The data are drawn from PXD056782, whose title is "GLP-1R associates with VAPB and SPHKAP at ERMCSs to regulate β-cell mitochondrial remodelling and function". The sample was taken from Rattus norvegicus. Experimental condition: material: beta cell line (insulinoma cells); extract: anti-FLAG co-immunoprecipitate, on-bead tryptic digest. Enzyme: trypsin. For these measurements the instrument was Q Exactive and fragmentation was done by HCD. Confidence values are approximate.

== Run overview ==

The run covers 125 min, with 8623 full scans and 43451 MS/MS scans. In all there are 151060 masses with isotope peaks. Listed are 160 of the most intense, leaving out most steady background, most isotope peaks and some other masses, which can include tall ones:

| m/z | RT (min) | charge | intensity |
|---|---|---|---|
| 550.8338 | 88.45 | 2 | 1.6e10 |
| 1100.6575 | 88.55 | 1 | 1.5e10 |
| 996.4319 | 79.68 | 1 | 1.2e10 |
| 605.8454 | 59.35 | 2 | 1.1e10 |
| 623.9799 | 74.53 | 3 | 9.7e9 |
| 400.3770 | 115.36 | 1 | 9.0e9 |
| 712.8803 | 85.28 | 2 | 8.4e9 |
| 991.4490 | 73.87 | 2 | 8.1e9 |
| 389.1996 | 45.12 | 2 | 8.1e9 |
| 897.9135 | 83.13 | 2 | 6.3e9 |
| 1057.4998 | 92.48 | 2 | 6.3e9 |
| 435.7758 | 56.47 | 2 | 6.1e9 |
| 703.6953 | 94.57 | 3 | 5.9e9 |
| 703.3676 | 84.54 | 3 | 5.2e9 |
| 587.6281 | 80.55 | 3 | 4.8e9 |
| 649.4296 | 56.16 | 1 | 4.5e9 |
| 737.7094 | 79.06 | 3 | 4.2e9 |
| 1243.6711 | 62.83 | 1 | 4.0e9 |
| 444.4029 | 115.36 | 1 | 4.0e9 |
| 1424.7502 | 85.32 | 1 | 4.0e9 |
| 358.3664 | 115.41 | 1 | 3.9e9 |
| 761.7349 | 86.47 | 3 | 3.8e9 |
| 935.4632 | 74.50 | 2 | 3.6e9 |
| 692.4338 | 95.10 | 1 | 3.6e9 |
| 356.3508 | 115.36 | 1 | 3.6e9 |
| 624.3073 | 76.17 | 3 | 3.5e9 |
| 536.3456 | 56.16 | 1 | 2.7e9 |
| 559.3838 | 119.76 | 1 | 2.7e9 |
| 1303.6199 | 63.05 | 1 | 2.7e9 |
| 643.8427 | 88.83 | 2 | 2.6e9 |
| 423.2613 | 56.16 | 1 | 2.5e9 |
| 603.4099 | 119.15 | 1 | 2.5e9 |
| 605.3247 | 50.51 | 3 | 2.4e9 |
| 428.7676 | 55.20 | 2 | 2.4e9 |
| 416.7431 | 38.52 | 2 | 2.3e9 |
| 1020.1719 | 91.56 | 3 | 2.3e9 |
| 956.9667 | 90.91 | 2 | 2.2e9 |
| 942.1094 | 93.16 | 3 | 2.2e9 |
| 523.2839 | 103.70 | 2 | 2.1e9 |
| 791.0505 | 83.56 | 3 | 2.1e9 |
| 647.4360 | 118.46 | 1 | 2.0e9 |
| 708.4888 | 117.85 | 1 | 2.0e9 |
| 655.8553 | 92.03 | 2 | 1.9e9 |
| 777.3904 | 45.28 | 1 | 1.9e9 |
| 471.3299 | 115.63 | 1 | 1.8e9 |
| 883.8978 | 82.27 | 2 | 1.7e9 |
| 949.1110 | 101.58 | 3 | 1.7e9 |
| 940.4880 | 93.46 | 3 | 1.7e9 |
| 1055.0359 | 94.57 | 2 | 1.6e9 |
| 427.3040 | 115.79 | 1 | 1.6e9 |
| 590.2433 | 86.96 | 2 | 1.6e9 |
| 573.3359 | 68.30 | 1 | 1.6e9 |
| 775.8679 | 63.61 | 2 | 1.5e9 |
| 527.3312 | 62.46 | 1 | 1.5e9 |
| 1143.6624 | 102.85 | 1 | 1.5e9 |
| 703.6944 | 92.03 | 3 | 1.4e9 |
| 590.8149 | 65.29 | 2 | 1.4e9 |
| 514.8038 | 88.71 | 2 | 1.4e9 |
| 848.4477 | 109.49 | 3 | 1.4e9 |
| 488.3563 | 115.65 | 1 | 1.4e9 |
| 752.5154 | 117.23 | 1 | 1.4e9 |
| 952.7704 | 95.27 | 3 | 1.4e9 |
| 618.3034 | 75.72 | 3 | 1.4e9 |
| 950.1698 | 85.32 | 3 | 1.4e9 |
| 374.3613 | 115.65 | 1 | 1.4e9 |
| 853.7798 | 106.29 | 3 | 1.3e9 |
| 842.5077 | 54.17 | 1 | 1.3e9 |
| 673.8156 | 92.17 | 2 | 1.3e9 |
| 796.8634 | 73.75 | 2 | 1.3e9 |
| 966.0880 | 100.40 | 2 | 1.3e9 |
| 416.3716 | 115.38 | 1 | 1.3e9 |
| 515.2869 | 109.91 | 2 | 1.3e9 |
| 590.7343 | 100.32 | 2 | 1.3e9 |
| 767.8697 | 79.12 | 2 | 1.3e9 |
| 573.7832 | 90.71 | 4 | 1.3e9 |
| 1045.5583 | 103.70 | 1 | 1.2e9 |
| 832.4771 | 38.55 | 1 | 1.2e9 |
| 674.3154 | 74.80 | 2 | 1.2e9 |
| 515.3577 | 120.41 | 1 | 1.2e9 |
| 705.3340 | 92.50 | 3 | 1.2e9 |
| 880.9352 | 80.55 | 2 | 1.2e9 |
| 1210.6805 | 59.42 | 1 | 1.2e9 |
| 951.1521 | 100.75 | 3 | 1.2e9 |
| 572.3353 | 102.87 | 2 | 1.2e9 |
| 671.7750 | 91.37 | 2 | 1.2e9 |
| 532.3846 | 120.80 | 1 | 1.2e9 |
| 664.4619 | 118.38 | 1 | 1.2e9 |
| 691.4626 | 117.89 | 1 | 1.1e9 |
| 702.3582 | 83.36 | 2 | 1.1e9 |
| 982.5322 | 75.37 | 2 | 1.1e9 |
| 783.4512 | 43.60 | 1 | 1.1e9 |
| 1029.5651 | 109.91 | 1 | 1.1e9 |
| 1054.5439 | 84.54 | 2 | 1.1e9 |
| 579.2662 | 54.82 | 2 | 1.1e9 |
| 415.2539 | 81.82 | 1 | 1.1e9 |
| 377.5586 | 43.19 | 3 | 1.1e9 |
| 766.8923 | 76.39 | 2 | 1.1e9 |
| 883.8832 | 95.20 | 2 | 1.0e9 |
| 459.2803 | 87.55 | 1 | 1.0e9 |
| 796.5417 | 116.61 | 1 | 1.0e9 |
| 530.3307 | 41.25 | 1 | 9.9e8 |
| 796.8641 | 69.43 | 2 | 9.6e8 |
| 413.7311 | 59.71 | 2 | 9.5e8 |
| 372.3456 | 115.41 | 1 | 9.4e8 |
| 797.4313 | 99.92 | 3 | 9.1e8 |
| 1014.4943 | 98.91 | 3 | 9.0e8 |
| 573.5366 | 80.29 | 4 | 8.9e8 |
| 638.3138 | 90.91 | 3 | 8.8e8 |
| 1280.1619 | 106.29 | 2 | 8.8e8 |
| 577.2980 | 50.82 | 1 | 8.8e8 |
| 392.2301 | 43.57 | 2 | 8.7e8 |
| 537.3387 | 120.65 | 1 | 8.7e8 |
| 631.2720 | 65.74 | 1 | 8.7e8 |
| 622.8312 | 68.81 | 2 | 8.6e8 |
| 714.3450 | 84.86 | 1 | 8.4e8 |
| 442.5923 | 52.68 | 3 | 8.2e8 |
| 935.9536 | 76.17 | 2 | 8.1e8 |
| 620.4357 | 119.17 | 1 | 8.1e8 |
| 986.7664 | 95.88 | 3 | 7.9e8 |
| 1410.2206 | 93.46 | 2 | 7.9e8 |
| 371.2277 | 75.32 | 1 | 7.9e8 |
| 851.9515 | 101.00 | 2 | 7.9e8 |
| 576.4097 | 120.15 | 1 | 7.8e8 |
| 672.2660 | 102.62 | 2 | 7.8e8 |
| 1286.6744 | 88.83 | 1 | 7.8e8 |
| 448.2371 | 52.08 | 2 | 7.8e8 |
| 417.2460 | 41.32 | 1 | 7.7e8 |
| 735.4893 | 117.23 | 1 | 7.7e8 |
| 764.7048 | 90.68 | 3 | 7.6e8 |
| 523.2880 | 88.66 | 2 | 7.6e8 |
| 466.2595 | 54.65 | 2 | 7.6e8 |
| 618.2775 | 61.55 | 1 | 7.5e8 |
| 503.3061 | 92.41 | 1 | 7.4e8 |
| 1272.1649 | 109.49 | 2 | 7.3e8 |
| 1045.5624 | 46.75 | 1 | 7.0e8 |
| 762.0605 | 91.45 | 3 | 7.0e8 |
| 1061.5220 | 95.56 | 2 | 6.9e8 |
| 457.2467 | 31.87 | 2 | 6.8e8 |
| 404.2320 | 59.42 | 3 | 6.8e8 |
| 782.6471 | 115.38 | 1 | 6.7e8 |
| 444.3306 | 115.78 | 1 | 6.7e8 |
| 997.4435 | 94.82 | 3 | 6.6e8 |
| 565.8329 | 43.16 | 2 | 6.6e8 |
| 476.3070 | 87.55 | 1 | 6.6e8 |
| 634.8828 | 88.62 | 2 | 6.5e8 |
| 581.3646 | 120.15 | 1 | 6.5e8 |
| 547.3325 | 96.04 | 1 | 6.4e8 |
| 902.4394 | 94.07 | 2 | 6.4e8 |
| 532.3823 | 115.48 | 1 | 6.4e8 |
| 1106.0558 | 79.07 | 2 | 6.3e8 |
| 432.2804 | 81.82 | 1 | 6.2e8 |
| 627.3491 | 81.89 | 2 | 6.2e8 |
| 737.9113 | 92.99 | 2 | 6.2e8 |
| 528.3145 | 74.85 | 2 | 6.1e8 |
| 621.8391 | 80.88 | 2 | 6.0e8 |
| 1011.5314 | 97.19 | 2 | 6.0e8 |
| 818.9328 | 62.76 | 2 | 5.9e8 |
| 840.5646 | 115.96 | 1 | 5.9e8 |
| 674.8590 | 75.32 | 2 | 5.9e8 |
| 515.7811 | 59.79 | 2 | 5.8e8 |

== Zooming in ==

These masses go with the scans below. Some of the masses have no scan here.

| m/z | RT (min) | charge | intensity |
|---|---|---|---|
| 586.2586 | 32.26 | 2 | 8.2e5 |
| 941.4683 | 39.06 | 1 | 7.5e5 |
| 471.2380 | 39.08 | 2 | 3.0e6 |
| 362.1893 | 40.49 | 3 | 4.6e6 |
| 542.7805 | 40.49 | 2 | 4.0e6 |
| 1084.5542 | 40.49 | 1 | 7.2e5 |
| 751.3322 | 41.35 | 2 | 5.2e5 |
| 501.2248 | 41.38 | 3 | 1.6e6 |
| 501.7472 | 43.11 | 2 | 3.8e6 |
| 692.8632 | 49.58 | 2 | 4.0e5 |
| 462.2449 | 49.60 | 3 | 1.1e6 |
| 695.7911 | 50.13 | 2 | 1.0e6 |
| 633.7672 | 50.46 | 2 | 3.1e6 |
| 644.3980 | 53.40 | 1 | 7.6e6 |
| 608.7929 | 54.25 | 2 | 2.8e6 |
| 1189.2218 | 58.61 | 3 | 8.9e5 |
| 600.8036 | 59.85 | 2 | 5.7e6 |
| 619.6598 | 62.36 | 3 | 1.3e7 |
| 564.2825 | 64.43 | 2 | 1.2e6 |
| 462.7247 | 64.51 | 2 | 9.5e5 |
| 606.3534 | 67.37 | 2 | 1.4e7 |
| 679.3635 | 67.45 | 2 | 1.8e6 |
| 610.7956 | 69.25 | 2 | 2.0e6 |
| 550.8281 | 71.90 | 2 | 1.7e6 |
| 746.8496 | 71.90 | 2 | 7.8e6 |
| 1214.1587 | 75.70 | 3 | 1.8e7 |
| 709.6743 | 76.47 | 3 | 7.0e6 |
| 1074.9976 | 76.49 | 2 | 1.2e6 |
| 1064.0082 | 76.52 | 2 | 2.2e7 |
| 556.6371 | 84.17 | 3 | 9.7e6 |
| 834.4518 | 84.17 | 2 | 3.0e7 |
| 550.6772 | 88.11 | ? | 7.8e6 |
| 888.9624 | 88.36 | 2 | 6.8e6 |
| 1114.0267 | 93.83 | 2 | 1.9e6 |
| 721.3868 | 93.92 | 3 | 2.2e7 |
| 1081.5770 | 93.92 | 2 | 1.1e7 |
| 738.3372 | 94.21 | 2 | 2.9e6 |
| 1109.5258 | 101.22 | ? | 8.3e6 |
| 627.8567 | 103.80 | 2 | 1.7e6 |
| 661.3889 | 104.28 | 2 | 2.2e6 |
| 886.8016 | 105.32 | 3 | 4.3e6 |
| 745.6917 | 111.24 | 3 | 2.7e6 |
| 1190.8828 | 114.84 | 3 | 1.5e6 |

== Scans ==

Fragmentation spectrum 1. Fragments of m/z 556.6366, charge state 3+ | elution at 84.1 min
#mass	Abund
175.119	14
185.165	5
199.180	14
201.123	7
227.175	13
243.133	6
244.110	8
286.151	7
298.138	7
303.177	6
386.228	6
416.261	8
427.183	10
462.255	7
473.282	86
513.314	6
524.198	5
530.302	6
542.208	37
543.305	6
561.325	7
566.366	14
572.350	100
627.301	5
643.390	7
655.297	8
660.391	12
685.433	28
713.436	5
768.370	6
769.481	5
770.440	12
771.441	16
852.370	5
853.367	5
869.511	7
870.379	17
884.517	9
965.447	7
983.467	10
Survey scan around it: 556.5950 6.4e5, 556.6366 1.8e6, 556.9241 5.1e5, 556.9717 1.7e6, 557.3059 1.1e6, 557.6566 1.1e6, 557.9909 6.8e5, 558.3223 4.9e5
Sequences that fit:
#1 LSQPAEEDLIVGLQR | 99%
Labelled peaks:
175.119 → y1
303.177 → y2
416.261 → y3
473.282 → y4
572.350 → y5
685.433 → y6
201.123 → b2
870.379 → b8
983.467 → b9
286.151 → y2-NH3
852.370 → b8-H2O
965.447 → b9-H2O
199.180 → int. LI-CO
227.175 → int. LI
298.138 → int. PAE
427.183 → int. PAEE
542.208 → int. PAEED
655.297 → int. PAEEDL
853.367 → b8-H2O iso1

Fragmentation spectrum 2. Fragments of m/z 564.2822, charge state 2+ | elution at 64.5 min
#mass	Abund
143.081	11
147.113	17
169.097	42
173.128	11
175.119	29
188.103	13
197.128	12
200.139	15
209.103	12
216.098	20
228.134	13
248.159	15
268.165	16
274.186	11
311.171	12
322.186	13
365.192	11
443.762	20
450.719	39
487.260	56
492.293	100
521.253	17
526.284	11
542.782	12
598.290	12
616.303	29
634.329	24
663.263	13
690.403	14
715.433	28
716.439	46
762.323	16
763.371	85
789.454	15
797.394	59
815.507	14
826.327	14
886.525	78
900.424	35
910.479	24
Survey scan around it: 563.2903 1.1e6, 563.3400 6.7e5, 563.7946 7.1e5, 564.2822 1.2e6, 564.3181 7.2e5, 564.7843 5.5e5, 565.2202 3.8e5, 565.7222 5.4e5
Sequences that fit:
#1 (+43.01)-LAHFEPSQR | 75%
Labelled peaks:
175.119 → y1
487.260 → y4
616.303 → y5
763.371 → y6
900.424 → y7
450.719 → y7 2+
228.134 → b2
365.192 → b3
598.290 → y5-H2O
200.139 → a2

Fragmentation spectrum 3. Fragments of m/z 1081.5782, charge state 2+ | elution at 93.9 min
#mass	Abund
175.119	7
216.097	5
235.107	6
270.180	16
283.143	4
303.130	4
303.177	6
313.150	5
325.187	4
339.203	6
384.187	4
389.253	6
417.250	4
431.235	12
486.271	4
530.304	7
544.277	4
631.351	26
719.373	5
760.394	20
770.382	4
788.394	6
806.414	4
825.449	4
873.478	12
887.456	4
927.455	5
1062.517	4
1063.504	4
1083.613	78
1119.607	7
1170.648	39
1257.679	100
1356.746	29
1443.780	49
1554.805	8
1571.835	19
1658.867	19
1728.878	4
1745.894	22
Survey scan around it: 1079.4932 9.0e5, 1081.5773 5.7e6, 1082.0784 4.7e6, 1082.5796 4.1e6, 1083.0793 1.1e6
Sequences that fit:
#1 VGIFSSQSVSSPLLETVQQR | 99%
Labelled peaks:
175.119 → y1
303.177 → y2
431.235 → y3
530.304 → y4
631.351 → y5
760.394 → y6
873.478 → y7
1083.613 → y9
1170.648 → y10
1257.679 → y11
1356.746 → y12
1443.780 → y13
1571.835 → y14
1658.867 → y15
1745.894 → y16
270.180 → b3
417.250 → b4
719.373 → b7
1554.805 → y14-NH3
1728.878 → y16-NH3
486.271 → b5-H2O
788.394 → b8-H2O
887.456 → b9-H2O
1062.517 → b11-NH3
389.253 → a4
216.097 → int. SQ
235.107 → int. FS
303.130 → int. SSQ

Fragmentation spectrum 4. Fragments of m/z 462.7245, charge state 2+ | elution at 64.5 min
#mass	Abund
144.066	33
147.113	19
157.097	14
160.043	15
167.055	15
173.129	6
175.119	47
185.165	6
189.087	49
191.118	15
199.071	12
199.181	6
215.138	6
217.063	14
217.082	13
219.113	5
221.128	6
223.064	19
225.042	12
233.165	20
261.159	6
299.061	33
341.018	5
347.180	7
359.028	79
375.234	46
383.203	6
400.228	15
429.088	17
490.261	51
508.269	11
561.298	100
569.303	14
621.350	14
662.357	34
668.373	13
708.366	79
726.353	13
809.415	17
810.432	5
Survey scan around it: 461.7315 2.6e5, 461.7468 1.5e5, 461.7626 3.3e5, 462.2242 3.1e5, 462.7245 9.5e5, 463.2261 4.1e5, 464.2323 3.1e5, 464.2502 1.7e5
Sequences that fit:
#1 DTFADSLR | 99%
Labelled peaks:
175.119 → y1
375.234 → y3
490.261 → y4
561.298 → y5
708.366 → y6
809.415 → y7
217.082 → b2
199.071 → b2-H2O
189.087 → a2
191.118 → int. FA-CO
219.113 → int. FA

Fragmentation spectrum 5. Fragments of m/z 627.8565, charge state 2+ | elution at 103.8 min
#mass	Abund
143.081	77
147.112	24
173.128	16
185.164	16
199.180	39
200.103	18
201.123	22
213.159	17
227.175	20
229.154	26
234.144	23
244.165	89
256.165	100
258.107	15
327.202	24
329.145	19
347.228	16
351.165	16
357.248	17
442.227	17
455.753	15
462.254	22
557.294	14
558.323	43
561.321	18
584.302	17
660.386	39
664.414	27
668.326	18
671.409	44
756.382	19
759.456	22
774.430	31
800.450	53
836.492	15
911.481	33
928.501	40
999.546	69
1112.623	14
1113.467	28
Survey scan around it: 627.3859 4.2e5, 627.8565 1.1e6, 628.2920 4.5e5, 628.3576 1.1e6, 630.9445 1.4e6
Sequences that fit:
#1 (+43.01)-VIAQELSNLPK | 90%
Labelled peaks:
147.112 → y1
244.165 → y2
357.248 → y3
558.323 → y5
671.409 → y6
800.450 → y7
928.501 → y8
999.546 → y9
1112.623 → y10
143.081 → b1
256.165 → b2
327.202 → b3
584.302 → b5
911.481 → y8-NH3
455.753 → y8-H2O 2+
173.128 → int. LS-CO
200.103 → int. AQ
201.123 → int. LS
258.107 → int. QE
329.145 → int. AQE
442.227 → int. IAQE

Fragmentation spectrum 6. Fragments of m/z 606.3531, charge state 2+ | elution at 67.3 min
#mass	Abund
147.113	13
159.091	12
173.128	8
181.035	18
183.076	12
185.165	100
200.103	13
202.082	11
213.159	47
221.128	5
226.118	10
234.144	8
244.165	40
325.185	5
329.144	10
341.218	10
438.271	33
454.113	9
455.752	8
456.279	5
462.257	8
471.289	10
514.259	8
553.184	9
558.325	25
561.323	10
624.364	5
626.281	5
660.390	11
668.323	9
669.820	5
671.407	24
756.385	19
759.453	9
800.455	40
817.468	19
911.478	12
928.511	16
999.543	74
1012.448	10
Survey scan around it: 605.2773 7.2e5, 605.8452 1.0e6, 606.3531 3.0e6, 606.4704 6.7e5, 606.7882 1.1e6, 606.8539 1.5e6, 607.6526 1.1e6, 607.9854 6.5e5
Relative to scan 5, the neutral mass is about 43.01 Da lighter. The peaks in common include that scan's y1, y2, y5, y6, y7, y8 and y9. Moved by the same mass: that scan's b2 to 213.159.
Sequences that fit:
#1 VIAQELSNLPK | 99%
Labelled peaks:
147.113 → y1
244.165 → y2
471.289 → y4
558.325 → y5
671.407 → y6
800.455 → y7
928.511 → y8
999.543 → y9
213.159 → b2
911.478 → y8-NH3
455.752 → y8-H2O 2+
185.165 → a2
200.103 → int. AQ
202.082 → int. SN
325.185 → int. NLP
329.144 → int. AQE

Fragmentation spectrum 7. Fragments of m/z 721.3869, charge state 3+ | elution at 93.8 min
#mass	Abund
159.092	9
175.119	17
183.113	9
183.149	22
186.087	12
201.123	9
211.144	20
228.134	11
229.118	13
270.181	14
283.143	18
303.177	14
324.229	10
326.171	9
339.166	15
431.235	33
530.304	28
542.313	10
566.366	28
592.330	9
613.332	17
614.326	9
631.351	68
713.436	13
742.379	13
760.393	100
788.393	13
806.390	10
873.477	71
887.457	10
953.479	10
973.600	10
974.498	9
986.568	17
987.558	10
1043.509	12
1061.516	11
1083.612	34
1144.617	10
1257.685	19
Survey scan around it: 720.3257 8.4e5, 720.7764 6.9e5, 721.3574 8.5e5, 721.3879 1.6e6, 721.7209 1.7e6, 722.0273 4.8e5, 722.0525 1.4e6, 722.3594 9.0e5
Same neutral mass as scan 3, in a different charge state and at about the same time. Shared peaks include that scan's y2, y3, y4, y5, y6, y7, y9 and y11.
Sequences that fit:
#1 VGIFSSQSVSSPLLETVQQR | 99%
Labelled peaks:
175.119 → y1
303.177 → y2
431.235 → y3
530.304 → y4
631.351 → y5
760.393 → y6
873.477 → y7
986.568 → y8
1083.612 → y9
542.313 → y9 2+
1257.685 → y11
270.181 → b3
614.326 → y5-NH3
742.379 → y6-H2O
788.393 → b8-H2O
887.457 → b9-H2O
974.498 → b10-H2O
1061.516 → b11-H2O
183.113 → int. TV-H2O
183.149 → int. PL-CO
201.123 → int. TV
211.144 → int. PL
228.134 → int. VQ
324.229 → int. PLL

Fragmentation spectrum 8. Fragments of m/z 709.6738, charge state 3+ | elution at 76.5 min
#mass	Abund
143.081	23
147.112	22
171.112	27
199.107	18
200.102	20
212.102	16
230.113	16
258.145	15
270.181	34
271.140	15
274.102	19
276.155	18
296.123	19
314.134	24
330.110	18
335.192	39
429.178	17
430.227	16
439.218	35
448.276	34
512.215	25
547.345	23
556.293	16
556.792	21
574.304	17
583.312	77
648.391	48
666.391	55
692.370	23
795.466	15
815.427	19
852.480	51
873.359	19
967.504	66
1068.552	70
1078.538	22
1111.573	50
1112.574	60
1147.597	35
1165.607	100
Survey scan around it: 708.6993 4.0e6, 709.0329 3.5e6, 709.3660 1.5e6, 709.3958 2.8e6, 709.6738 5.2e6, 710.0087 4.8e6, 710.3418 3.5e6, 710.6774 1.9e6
Sequences that fit:
#1 AASADSTTEGAPTDGFTVLSTK | 99%
Labelled peaks:
147.112 → y1
335.192 → y3
448.276 → y4
547.345 → y5
648.391 → y6
795.466 → y7
852.480 → y8
967.504 → y9
1068.552 → y10
1165.607 → y11
583.312 → y11 2+
143.081 → b2
230.113 → b3
1147.597 → y11-H2O
574.304 → y11-H2O 2+
212.102 → b3-H2O
873.359 → b10-H2O
171.112 → int. PT-CO
199.107 → int. PT
274.102 → int. SAD
296.123 → int. PTD-H2O
314.134 → int. PTD

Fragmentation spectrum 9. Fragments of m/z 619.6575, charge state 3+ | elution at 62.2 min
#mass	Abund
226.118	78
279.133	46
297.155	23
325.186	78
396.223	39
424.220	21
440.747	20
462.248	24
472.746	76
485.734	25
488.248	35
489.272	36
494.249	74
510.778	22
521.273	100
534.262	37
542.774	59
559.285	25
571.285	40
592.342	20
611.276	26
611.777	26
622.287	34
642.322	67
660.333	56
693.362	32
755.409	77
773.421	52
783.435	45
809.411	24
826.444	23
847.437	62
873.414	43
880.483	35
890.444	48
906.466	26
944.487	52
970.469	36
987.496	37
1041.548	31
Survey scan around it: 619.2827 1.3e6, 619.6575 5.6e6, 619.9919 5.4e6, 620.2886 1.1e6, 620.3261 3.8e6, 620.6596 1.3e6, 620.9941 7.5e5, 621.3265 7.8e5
Sequences that fit:
#1 APQVYTIPPPK(+43.01)EQM(+15.99)AK | 90%
Labelled peaks:
622.287 → y5
890.444 → y7
987.496 → y8
494.249 → y8 2+
542.774 → y9 2+
297.155 → b3
396.223 → b4
559.285 → b5
660.333 → b6
773.421 → b7
826.444 → y7-CH4SO
873.414 → y7-NH3
970.469 → y8-NH3
462.248 → y8-CH4SO 2+
485.734 → y8-NH3 2+
510.778 → y9-CH4SO 2+
534.262 → y9-NH3 2+
642.322 → b6-H2O
755.409 → b7-H2O
226.118 → int. PQ
325.186 → int. PQV
488.248 → int. PQVY

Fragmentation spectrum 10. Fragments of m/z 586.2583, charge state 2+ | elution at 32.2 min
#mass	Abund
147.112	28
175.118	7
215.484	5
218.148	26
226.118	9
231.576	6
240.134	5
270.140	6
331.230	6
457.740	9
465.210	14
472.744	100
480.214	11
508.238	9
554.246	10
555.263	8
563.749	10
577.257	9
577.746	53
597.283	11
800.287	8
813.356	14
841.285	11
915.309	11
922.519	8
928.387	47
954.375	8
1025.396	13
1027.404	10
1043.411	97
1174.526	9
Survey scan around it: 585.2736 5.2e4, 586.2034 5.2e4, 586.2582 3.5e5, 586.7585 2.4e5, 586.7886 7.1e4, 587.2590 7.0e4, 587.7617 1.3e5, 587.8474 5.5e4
Sequences that fit:
#1 KDDTDDEIAK and a sodium ion in place of a proton (+21.982 Da), position not fixed by the fragments | 90%
Labelled peaks:
147.112 → y1
218.148 → y2
331.230 → y3
597.283 → y5
813.356 → y7
928.387 → y8
1043.411 → y9
841.285 → b7
954.375 → b8
1025.396 → b9
226.118 → b2-H2O
577.257 → precursor-H2O 2+
577.746 → precursor-NH3 2+

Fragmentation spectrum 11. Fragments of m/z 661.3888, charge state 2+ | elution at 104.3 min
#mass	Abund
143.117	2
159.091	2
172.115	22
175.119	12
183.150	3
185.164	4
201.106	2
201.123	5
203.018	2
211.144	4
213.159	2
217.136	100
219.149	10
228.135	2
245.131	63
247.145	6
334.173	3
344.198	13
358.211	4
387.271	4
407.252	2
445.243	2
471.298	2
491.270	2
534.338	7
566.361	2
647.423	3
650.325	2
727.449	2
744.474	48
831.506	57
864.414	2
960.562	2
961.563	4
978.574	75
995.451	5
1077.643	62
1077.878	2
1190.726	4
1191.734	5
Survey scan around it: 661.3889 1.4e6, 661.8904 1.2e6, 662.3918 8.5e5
Sequences that fit:
#1 MIVFSPLFIVR | 99%
Labelled peaks:
175.119 → y1
387.271 → y3
534.338 → y4
647.423 → y5
744.474 → y6
831.506 → y7
978.574 → y8
1077.643 → y9
1190.726 → y10
245.131 → b2
344.198 → b3
491.270 → b4
727.449 → y6-NH3
407.252 → y7-H2O 2+
960.562 → y8-H2O
217.136 → a2
183.150 → int. PL-CO
185.164 → int. IV-CO
211.144 → int. PL
213.159 → int. IV
219.149 → int. VF-CO
247.145 → int. VF
334.173 → int. VFS
358.211 → int. PLF
445.243 → int. FSPL
471.298 → int. PLFI
1191.734 → y10 iso1

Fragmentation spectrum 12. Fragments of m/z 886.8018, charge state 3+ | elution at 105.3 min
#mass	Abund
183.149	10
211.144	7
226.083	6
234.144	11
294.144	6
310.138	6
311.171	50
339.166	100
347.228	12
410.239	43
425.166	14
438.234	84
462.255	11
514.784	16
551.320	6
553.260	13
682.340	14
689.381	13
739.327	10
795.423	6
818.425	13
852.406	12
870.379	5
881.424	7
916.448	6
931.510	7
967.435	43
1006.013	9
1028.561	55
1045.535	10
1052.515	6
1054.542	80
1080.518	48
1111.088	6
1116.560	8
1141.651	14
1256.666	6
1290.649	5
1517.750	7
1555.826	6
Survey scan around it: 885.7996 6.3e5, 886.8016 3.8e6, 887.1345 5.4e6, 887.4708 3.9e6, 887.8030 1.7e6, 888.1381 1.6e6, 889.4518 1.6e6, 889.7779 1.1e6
Sequences that fit:
#1 (-17.03)-QNIVLPPDDKGELDLPLENLDLSK | 99%
Labelled peaks:
234.144 → y2
347.228 → y3
462.255 → y4
689.381 → y6
818.425 → y7
931.510 → y8
1028.561 → y9
514.784 → y9 2+
1141.651 → y10
1256.666 → y11
1555.826 → y14
1006.013 → y18 2+
1054.542 → y19 2+
1111.088 → y20 2+
226.083 → b2
339.166 → b3
438.234 → b4
551.320 → b5
1517.750 → b14
1045.535 → y19-H2O 2+
311.171 → a3
410.239 → a4
183.149 → int. LP-CO
211.144 → int. LP
310.138 → int. PPD
425.166 → int. PPDD
553.260 → int. PPDDK
682.340 → int. PLENLD

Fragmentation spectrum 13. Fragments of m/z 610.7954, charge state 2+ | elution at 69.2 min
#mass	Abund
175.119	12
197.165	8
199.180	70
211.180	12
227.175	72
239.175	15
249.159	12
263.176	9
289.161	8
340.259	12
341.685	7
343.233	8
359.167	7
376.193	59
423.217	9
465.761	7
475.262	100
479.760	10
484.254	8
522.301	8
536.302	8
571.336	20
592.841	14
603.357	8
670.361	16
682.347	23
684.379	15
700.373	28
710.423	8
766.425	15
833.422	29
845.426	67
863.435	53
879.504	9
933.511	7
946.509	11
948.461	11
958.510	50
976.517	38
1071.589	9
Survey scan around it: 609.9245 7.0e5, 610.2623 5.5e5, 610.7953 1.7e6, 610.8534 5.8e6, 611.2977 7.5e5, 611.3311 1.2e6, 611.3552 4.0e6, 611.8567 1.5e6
Sequences that fit:
#1 (+42.01)-MVGGEATSAVEK | 60%
Labelled peaks:
948.461 → y10

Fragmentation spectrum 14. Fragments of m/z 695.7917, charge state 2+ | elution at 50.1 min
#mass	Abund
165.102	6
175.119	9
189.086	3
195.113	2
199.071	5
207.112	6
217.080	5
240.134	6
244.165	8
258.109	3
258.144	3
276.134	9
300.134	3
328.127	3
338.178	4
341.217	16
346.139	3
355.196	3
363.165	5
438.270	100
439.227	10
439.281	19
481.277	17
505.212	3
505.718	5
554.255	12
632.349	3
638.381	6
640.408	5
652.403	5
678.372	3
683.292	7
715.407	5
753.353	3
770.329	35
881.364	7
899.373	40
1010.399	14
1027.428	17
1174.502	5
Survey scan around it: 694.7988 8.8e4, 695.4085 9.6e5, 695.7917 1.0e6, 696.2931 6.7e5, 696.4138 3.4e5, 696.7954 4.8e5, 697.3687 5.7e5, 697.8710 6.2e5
Sequences that fit:
#1 ESFQESEDTYR | 99%
Labelled peaks:
175.119 → y1
338.178 → y2
439.227 → y3
554.255 → y4
683.292 → y5
770.329 → y6
899.373 → y7
1027.428 → y8
1174.502 → y9
217.080 → b2
881.364 → y7-H2O
1010.399 → y8-NH3
505.212 → y8-H2O 2+
199.071 → b2-H2O
346.139 → b3-H2O
189.086 → a2
258.109 → int. QE
276.134 → int. FQ
363.165 → int. SFQ

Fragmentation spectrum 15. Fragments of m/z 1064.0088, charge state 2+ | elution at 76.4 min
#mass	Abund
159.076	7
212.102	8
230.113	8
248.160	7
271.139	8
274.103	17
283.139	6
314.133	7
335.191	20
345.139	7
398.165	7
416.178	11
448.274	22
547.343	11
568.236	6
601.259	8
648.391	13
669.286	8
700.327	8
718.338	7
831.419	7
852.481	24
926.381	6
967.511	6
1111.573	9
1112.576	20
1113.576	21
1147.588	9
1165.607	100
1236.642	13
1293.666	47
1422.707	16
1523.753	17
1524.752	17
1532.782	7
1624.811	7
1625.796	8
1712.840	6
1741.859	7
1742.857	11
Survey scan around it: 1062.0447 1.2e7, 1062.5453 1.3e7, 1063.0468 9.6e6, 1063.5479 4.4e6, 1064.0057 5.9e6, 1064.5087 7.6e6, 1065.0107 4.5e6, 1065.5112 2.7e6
The same neutral mass as scan 8, at another charge and at about the same time. The peaks in common include that scan's b3, y3, y4, y5, y6, y8, y9 and y11.
Sequences that fit:
#1 AASADSTTEGAPTDGFTVLSTK | 99%
Labelled peaks:
248.160 → y2
335.191 → y3
448.274 → y4
547.343 → y5
648.391 → y6
852.481 → y8
967.511 → y9
1165.607 → y11
1236.642 → y12
1293.666 → y13
1422.707 → y14
1523.753 → y15
1624.811 → y16
230.113 → b3
416.178 → b5
1147.588 → y11-H2O
212.102 → b3-H2O
283.139 → b4-H2O
398.165 → b5-H2O
159.076 → int. AS
274.103 → int. SAD
314.133 → int. PTD
345.139 → int. ASAD
1524.752 → y15 iso1

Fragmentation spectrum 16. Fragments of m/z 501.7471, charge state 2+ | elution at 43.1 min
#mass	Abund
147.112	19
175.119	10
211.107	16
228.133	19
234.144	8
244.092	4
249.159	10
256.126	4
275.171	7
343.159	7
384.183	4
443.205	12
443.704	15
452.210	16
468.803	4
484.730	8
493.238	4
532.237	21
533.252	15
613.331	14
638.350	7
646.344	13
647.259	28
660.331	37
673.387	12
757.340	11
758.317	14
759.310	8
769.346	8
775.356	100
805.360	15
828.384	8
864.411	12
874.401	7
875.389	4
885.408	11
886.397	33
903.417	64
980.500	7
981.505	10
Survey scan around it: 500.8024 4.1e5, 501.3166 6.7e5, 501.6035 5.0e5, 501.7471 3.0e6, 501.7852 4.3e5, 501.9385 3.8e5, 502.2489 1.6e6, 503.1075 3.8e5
Sequences that fit: unassigned

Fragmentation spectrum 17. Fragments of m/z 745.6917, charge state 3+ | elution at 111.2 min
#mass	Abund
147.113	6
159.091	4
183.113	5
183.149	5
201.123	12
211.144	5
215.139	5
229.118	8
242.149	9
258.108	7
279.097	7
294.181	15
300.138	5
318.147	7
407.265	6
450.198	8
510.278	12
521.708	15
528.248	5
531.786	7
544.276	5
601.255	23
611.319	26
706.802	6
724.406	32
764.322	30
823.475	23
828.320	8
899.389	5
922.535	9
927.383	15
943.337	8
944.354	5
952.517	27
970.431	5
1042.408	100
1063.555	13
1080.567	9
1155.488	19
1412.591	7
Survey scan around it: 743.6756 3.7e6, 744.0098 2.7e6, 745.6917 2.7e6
Sequences that fit:
#1 VDRDDYYDLQEVLTCLFK | 99%
Labelled peaks:
147.113 → y1
294.181 → y2
407.265 → y3
510.278 → y4
611.319 → y5
724.406 → y6
823.475 → y7
952.517 → y8
1080.567 → y9
601.255 → b5
764.322 → b6
927.383 → b7
1042.408 → b8
521.708 → b8 2+
1155.488 → b9
1412.591 → b11
706.802 → b11 2+
1063.555 → y9-NH3
531.786 → y9-H2O 2+
899.389 → a7
201.123 → int. DL-CO
215.139 → int. LT
229.118 → int. DL
242.149 → int. LQ
258.108 → int. QE
279.097 → int. DY
300.138 → int. LTC-H2O
318.147 → int. LTC

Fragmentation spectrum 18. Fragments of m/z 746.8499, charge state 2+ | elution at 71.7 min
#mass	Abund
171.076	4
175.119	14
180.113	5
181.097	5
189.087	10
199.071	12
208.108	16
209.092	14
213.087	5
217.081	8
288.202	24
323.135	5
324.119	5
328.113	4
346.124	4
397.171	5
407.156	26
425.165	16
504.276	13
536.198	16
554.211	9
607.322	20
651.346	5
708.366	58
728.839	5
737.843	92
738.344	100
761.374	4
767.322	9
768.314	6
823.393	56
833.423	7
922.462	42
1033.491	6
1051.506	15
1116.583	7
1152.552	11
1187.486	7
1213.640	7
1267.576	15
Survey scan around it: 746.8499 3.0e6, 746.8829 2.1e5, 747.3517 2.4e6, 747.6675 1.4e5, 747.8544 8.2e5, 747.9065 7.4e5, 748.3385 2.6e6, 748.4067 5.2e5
Sequences that fit:
#1 QPDTEVDGFSELR | 99%
Labelled peaks:
175.119 → y1
288.202 → y2
504.276 → y4
651.346 → y5
708.366 → y6
823.393 → y7
922.462 → y8
1051.506 → y9
1152.552 → y10
1267.576 → y11
1033.491 → y9-H2O
208.108 → b2-H2O
209.092 → b2-NH3
323.135 → b3-H2O
324.119 → b3-NH3
425.165 → b4-NH3
554.211 → b5-NH3
767.322 → b7-H2O
1187.486 → b11-H2O
737.843 → precursor-H2O 2+
189.087 → int. DT-CO
199.071 → int. DT-H2O
213.087 → int. PD
217.081 → int. DT
328.113 → int. DTE-H2O
346.124 → int. DTE
407.156 → int. DGFS
738.344 → precursor-H2O 2+ iso1

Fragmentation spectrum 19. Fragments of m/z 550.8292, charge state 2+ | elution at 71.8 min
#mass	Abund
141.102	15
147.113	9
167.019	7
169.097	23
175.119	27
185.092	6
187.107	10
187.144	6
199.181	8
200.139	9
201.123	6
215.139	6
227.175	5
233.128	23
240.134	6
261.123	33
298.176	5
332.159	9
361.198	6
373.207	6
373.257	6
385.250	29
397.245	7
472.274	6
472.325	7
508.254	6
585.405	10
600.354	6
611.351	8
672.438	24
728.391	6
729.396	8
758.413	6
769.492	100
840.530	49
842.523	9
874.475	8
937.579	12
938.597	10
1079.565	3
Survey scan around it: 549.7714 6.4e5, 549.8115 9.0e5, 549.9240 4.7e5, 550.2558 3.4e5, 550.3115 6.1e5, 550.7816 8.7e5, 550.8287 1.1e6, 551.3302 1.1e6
Sequences that fit:
#1 YPAPSLVVVR | 99%
Labelled peaks:
175.119 → y1
373.257 → y3
472.325 → y4
585.405 → y5
672.438 → y6
769.492 → y7
385.250 → y7 2+
840.530 → y8
937.579 → y9
261.123 → b2
332.159 → b3
728.391 → b7
233.128 → a2
141.102 → int. PA-CO
169.097 → int. PA
185.092 → int. PS
201.123 → int. SL
298.176 → int. PSL
397.245 → int. PSLV

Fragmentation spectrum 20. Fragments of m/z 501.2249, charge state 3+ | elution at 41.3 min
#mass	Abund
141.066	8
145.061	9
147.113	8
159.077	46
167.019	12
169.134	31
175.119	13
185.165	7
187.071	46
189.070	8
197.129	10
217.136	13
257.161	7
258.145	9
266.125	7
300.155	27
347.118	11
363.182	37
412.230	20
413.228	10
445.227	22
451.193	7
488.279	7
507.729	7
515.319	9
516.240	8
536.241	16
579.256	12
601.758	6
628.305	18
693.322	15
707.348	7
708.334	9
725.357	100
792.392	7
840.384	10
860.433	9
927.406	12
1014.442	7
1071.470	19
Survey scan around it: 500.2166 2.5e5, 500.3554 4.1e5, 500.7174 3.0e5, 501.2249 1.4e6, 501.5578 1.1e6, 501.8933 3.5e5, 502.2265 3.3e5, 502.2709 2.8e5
Sequences that fit:
#1 DALMGSSDPSEHQK | 99%
Labelled peaks:
147.113 → y1
412.230 → y3
628.305 → y5
725.357 → y6
363.182 → y6 2+
840.384 → y7
1014.442 → y9
507.729 → y9 2+
1071.470 → y10
536.241 → y10 2+
601.758 → y11 2+
187.071 → b2
300.155 → b3
257.161 → y2-H2O
258.145 → y2-NH3
707.348 → y6-H2O
708.334 → y6-NH3
159.077 → a2
145.061 → int. GS
189.070 → int. MG
266.125 → int. HQ
347.118 → int. GSSD
451.193 → int. PSEH

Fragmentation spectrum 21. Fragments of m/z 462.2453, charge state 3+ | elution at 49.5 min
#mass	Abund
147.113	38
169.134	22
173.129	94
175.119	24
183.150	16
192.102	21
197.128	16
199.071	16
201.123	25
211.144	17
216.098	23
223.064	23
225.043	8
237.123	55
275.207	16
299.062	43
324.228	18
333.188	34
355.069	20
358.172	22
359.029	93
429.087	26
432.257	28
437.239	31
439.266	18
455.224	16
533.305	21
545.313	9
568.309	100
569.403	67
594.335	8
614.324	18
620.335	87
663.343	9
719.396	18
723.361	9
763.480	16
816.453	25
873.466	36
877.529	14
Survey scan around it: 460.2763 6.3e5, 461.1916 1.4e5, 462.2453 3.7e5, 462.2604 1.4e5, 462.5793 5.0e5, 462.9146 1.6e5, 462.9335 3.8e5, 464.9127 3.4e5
Sequences that fit:
#1 NETYNGHPLLVK | 90%
Labelled peaks:
147.113 → y1
569.403 → y5
763.480 → y7
877.529 → y8
439.266 → y8 2+
216.098 → a2

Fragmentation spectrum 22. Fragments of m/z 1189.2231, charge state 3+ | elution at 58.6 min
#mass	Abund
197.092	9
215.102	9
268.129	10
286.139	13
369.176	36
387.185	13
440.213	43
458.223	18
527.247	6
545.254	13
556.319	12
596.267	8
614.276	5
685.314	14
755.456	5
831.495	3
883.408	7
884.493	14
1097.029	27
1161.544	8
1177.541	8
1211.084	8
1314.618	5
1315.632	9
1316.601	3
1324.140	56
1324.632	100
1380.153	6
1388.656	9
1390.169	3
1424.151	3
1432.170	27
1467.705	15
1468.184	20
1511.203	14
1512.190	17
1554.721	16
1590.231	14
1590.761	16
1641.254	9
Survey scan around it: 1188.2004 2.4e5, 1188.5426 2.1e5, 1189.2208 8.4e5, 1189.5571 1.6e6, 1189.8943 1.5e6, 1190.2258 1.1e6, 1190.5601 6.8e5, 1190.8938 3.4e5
Sequences that fit:
#1 (+42.01)-ATATASSASEPEVEPQARPEAEGEEDEAKPAGVGR | 90%
Labelled peaks:
556.319 → y6
755.456 → y8
884.493 → y9
1314.618 → y13
1097.029 → y21 2+
1161.544 → y22 2+
1211.084 → y23 2+
1324.140 → y25 2+
1388.656 → y26 2+
1432.170 → y27 2+
1467.705 → y28 2+
1511.203 → y29 2+
1554.721 → y30 2+
1590.231 → y31 2+
215.102 → b2
286.139 → b3
387.185 → b4
458.223 → b5
545.254 → b6
1315.632 → y25-NH3 2+
1380.153 → y26-NH3 2+
197.092 → b2-H2O
268.129 → b3-H2O
369.176 → b4-H2O
440.213 → b5-H2O
527.247 → b6-H2O
614.276 → b7-H2O
685.314 → b8-H2O
1324.632 → y25 2+ iso1

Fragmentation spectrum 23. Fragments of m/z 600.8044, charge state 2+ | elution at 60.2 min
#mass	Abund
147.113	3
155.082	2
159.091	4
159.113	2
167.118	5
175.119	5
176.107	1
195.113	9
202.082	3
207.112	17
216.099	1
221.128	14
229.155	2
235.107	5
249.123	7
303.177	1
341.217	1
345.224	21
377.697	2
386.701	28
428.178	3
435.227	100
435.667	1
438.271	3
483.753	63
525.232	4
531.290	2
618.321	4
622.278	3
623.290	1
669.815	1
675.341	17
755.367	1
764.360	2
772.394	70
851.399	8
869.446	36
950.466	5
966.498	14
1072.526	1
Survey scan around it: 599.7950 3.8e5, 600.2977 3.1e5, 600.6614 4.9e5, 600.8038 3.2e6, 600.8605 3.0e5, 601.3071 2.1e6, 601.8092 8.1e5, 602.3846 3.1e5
Sequences that fit:
#1 SFPPPGSADGLR | 99%
Labelled peaks:
175.119 → y1
345.224 → y3
531.290 → y5
618.321 → y6
675.341 → y7
772.394 → y8
386.701 → y8 2+
869.446 → y9
435.227 → y9 2+
966.498 → y10
483.753 → y10 2+
235.107 → b2
755.367 → y8-NH3
377.697 → y8-H2O 2+
207.112 → a2
155.082 → int. PG
167.118 → int. PP-CO
195.113 → int. PP
216.099 → int. GSA
428.178 → int. PGSAD
525.232 → int. PPGSAD

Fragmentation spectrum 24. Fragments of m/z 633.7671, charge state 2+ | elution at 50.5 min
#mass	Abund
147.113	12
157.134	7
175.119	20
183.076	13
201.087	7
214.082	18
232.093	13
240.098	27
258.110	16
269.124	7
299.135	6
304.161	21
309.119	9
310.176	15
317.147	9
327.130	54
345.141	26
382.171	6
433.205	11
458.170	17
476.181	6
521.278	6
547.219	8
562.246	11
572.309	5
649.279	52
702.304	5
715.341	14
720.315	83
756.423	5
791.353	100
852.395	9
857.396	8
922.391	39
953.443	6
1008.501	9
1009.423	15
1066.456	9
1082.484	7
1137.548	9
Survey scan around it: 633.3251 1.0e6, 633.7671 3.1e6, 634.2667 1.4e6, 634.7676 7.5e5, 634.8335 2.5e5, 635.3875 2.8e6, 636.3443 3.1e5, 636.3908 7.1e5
Sequences that fit:
#1 (+42.01)-ASGSMAASEEER | 99%
Labelled peaks:
175.119 → y1
304.161 → y2
433.205 → y3
562.246 → y4
649.279 → y5
720.315 → y6
791.353 → y7
922.391 → y8
1009.423 → y9
1066.456 → y10
201.087 → b2
258.110 → b3
345.141 → b4
476.181 → b5
547.219 → b6
702.304 → y6-H2O
183.076 → b2-H2O
240.098 → b3-H2O
327.130 → b4-H2O
458.170 → b5-H2O
317.147 → a4
214.082 → int. SGS-H2O
232.093 → int. SGS

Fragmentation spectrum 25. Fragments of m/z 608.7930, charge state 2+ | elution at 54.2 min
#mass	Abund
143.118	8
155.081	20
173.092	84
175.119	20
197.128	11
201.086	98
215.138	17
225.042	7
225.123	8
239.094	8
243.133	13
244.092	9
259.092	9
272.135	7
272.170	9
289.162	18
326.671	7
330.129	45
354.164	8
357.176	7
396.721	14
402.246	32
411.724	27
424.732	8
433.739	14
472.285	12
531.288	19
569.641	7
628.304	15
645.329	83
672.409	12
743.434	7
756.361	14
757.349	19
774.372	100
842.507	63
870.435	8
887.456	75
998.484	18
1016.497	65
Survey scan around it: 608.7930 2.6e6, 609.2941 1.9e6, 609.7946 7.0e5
Sequences that fit:
#1 AEELENELNR | 99%
Labelled peaks:
175.119 → y1
289.162 → y2
402.246 → y3
531.288 → y4
645.329 → y5
774.372 → y6
887.456 → y7
1016.497 → y8
201.086 → b2
330.129 → b3
272.135 → y2-NH3
628.304 → y5-NH3
756.361 → y6-H2O
757.349 → y6-NH3
870.435 → y7-NH3
998.484 → y8-H2O
173.092 → a2
215.138 → int. EL-CO
225.123 → int. EL-H2O
243.133 → int. EL
244.092 → int. EN
259.092 → int. EE
357.176 → int. LEN

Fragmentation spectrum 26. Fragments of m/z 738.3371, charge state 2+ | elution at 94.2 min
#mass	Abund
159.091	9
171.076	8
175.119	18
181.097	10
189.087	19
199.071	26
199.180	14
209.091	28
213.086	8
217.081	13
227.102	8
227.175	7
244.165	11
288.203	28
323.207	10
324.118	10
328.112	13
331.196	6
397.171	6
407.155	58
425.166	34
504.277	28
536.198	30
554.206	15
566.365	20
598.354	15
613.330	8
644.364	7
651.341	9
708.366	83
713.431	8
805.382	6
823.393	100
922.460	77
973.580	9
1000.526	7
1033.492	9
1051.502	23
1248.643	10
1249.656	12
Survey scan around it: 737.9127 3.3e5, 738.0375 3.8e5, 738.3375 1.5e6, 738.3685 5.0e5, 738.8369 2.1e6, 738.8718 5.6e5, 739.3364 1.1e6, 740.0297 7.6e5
Against scan 18, this peptide measures about 17.03 Da lighter. Recurring here: scan 18's y1, y2, y4, y5, y6, y7, y8 and y9.
Sequences that fit:
#1 (-17.03)-QPDTEVDGFSELR | 99%
Labelled peaks:
175.119 → y1
288.203 → y2
504.277 → y4
651.341 → y5
708.366 → y6
823.393 → y7
922.460 → y8
1051.502 → y9
209.091 → b2
324.118 → b3
425.166 → b4
554.206 → b5
805.382 → y7-H2O
1033.492 → y9-H2O
407.155 → b4-H2O
536.198 → b5-H2O
181.097 → a2
397.171 → a4
189.087 → int. DT-CO
199.071 → int. DT-H2O
213.086 → int. PD
217.081 → int. DT
Looks chimeric with: ILTFDQLALESPK, 2+, precursor 737.91. Ions: b2 227.175, y2 244.165, y3 331.196, y6 644.364, y9 1000.526, y11 1248.643

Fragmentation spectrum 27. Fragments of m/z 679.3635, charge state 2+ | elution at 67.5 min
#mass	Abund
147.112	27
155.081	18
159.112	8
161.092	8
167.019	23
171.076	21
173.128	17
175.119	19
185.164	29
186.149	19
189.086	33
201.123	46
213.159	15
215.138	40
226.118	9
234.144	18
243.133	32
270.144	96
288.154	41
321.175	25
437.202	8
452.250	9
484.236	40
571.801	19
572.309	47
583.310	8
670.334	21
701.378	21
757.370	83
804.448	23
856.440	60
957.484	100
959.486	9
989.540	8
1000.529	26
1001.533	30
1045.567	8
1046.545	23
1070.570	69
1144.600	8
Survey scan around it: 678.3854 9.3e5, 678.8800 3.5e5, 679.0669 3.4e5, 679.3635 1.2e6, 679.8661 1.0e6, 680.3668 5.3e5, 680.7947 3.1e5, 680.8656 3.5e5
Sequences that fit:
#1 TSVLTVSSVYSSK | 99%
Labelled peaks:
147.112 → y1
234.144 → y2
321.175 → y3
484.236 → y4
583.310 → y5
670.334 → y6
757.370 → y7
856.440 → y8
957.484 → y9
1070.570 → y10
189.086 → b2
288.154 → b3
171.076 → b2-H2O
270.144 → b3-H2O
161.092 → a2
173.128 → int. TV-CO
185.164 → int. VL-CO
201.123 → int. TV
213.159 → int. VL
215.138 → int. LT
437.202 → int. SSVY

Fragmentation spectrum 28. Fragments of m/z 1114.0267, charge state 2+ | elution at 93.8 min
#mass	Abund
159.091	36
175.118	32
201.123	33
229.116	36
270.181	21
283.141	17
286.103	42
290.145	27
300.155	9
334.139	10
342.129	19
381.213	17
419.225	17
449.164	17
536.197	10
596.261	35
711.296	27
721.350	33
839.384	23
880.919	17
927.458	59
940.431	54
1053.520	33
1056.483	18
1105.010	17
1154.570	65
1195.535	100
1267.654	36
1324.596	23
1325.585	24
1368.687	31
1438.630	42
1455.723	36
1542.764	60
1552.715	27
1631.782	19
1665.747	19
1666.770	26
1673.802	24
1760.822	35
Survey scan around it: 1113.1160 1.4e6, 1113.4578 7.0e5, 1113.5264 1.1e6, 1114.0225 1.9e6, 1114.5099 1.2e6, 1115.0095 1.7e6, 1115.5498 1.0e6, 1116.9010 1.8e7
Sequences that fit:
#1 GLVYQNLNEPASWTFTDDR with an M+1 precursor | 90%
Labelled peaks:
175.118 → y1
290.145 → y2
1195.535 → y10
1324.596 → y11
1438.630 → y12
1665.747 → y14
270.181 → b3
711.296 → y12-NH3 2+
1105.010 → precursor-NH3 2+
159.091 → immonium W

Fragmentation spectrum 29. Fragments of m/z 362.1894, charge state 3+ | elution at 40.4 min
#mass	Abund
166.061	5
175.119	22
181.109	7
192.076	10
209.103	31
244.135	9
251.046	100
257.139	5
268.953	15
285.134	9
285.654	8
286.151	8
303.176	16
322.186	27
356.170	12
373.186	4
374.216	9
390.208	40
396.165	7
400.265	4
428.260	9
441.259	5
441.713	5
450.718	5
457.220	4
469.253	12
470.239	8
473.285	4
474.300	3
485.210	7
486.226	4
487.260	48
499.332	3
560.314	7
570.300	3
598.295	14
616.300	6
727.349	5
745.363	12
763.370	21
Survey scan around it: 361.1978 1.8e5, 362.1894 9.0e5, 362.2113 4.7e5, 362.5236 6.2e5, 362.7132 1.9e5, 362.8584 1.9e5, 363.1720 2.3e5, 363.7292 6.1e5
Sequences that fit:
#1 LAHFEPSQR | 99%
Labelled peaks:
175.119 → y1
303.176 → y2
390.208 → y3
487.260 → y4
244.135 → y4 2+
616.300 → y5
763.370 → y6
450.718 → y7 2+
322.186 → b3
469.253 → b4
598.295 → b5
286.151 → y2-NH3
470.239 → y4-NH3
745.363 → y6-H2O
441.713 → y7-H2O 2+
441.259 → a4
570.300 → a5
181.109 → int. AH-CO
209.103 → int. AH
257.139 → int. HF-CO
285.134 → int. HF
356.170 → int. AHF
485.210 → int. AHFE

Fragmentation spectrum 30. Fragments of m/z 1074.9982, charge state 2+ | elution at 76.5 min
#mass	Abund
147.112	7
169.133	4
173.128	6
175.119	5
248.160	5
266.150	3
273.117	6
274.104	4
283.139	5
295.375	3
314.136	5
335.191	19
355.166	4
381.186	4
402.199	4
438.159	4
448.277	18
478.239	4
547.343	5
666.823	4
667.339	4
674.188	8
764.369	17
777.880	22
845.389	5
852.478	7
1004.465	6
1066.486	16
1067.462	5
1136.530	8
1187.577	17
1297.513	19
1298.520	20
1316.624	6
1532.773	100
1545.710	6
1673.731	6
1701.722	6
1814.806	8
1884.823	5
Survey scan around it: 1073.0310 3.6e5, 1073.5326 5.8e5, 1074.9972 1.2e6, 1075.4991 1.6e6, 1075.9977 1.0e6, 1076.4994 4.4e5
Sequences that fit:
#1 AASADSTTEGAPTDGFTVLSTK, carrying a sodium ion in place of a proton (+21.982 Da) at an undetermined site | 40%
Labelled peaks:
147.112 → y1
248.160 → y2
335.191 → y3
448.277 → y4
547.343 → y5
852.478 → y8
1187.577 → y11
1297.513 → b14
1701.722 → b18
1814.806 → b19
764.369 → y15-H2O 2+
283.139 → b4-H2O
1673.731 → a18
1066.486 → precursor-NH3 2+
274.104 → int. SAD
1298.520 → b14 iso1

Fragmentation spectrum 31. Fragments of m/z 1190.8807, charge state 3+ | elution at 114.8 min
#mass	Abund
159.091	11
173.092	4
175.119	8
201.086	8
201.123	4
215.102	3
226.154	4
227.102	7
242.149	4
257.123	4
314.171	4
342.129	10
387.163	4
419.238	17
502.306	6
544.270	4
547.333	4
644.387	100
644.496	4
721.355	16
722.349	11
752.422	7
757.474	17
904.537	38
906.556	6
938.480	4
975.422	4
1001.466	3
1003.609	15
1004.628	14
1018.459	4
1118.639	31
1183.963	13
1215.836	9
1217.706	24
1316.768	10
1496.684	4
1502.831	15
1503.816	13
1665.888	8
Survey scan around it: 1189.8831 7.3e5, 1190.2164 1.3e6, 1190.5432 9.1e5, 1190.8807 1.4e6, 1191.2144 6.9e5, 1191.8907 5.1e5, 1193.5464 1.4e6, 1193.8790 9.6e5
Sequences that fit:
#1 CTEDMTAEELQ(+0.98)QFFCQYGEVVDVFIPKPFR | 30%
#2 CTEDMTAEELQQ(+0.98)FFCQYGEVVDVFIPKPFR | 25%
#3 CTEDMTAEELQQFFCQ(+0.98)YGEVVDVFIPKPFR | 25%
#4 CTEDMTAEELQQFFCQYGEVVDVFIPKPFR with an M+1 precursor | 10%
Labelled peaks (top candidate):
175.119 → y1
419.238 → y3
547.333 → y4
644.387 → y5
757.474 → y6
904.537 → y7
1003.609 → y8
502.306 → y8 2+
1118.639 → y9
1217.706 → y10
1316.768 → y11
1502.831 → y13
1665.888 → y14
173.092 → int. TA
201.086 → int. AE
215.102 → int. VD
226.154 → int. PK
314.171 → int. VVD

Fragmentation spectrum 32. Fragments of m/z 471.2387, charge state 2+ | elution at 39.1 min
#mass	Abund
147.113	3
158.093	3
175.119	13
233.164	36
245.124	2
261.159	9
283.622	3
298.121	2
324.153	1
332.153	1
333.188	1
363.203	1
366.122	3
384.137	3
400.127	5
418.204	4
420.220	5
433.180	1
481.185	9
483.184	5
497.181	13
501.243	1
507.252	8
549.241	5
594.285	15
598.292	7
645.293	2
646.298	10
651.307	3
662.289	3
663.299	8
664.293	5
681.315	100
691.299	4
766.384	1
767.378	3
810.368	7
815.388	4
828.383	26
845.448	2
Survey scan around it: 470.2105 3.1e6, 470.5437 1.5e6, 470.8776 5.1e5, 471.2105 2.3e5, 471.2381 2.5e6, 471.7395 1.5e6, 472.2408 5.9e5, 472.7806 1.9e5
Sequences that fit:
#1 IFSSSSASR | 99%
Labelled peaks:
175.119 → y1
333.188 → y3
420.220 → y4
507.252 → y5
594.285 → y6
681.315 → y7
828.383 → y8
261.159 → b2
158.093 → y1-NH3
245.124 → y2-NH3
663.299 → y7-H2O
664.293 → y7-NH3
332.153 → y7-H2O 2+
810.368 → y8-H2O
233.164 → a2
Looks chimeric with: HM(+15.99)DPPPAPMQDR, 3+, precursor 469.88. Ions: b3 400.127, y3 418.204, b4 497.181, y4 549.241, y5 646.298

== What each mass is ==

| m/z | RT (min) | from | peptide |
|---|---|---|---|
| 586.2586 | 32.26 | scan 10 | KDDTDDEIAK with a sodium ion in place of a proton (+21.982 Da) (unlocalised) |
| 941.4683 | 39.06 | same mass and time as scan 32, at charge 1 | IFSSSSASR |
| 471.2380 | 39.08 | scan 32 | IFSSSSASR |
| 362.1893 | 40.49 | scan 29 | LAHFEPSQR |
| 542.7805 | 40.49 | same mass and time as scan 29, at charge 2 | LAHFEPSQR |
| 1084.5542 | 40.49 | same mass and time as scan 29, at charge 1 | LAHFEPSQR |
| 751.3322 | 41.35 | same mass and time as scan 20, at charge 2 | DALMGSSDPSEHQK |
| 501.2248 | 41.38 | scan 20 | DALMGSSDPSEHQK |
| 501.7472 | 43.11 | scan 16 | no label |
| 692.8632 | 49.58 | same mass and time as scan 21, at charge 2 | NETYNGHPLLVK |
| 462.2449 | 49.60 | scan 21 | NETYNGHPLLVK |
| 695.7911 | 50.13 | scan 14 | ESFQESEDTYR |
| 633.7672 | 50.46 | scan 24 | (+42.01)-ASGSMAASEEER |
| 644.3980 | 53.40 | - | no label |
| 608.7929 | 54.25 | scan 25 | AEELENELNR |
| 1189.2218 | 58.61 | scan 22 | (+42.01)-ATATASSASEPEVEPQARPEAEGEEDEAKPAGVGR |
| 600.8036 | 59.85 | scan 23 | SFPPPGSADGLR |
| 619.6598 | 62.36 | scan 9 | APQVYTIPPPK(+43.01)EQM(+15.99)AK |
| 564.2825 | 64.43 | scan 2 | (+43.01)-LAHFEPSQR (uncertain) |
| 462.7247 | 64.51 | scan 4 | DTFADSLR |
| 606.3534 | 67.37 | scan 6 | VIAQELSNLPK |
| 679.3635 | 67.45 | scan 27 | TSVLTVSSVYSSK |
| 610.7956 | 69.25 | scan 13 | (+42.01)-MVGGEATSAVEK (uncertain) |
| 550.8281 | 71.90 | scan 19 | YPAPSLVVVR |
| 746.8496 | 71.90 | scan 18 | QPDTEVDGFSELR |
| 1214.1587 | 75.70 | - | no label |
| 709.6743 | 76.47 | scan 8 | AASADSTTEGAPTDGFTVLSTK |
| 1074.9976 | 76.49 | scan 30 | AASADSTTEGAPTDGFTVLSTK with a sodium ion in place of a proton (+21.982 Da) (unlocalised) (only a guess) |
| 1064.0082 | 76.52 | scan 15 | AASADSTTEGAPTDGFTVLSTK |
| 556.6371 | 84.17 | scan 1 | LSQPAEEDLIVGLQR |
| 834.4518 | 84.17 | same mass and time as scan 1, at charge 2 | LSQPAEEDLIVGLQR |
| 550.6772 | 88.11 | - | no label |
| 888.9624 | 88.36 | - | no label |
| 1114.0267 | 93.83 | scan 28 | GLVYQNLNEPASWTFTDDR with an M+1 precursor |
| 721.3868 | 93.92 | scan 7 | VGIFSSQSVSSPLLETVQQR |
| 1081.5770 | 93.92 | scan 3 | VGIFSSQSVSSPLLETVQQR |
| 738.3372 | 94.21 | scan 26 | (-17.03)-QPDTEVDGFSELR |
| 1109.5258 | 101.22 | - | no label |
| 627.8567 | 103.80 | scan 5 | (+43.01)-VIAQELSNLPK |
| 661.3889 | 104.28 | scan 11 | MIVFSPLFIVR |
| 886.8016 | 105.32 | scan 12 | (-17.03)-QNIVLPPDDKGELDLPLENLDLSK |
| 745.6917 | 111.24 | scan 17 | VDRDDYYDLQEVLTCLFK |
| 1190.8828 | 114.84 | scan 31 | CTEDMTAEELQ(+0.98)QFFCQYGEVVDVFIPKPFR (uncertain) |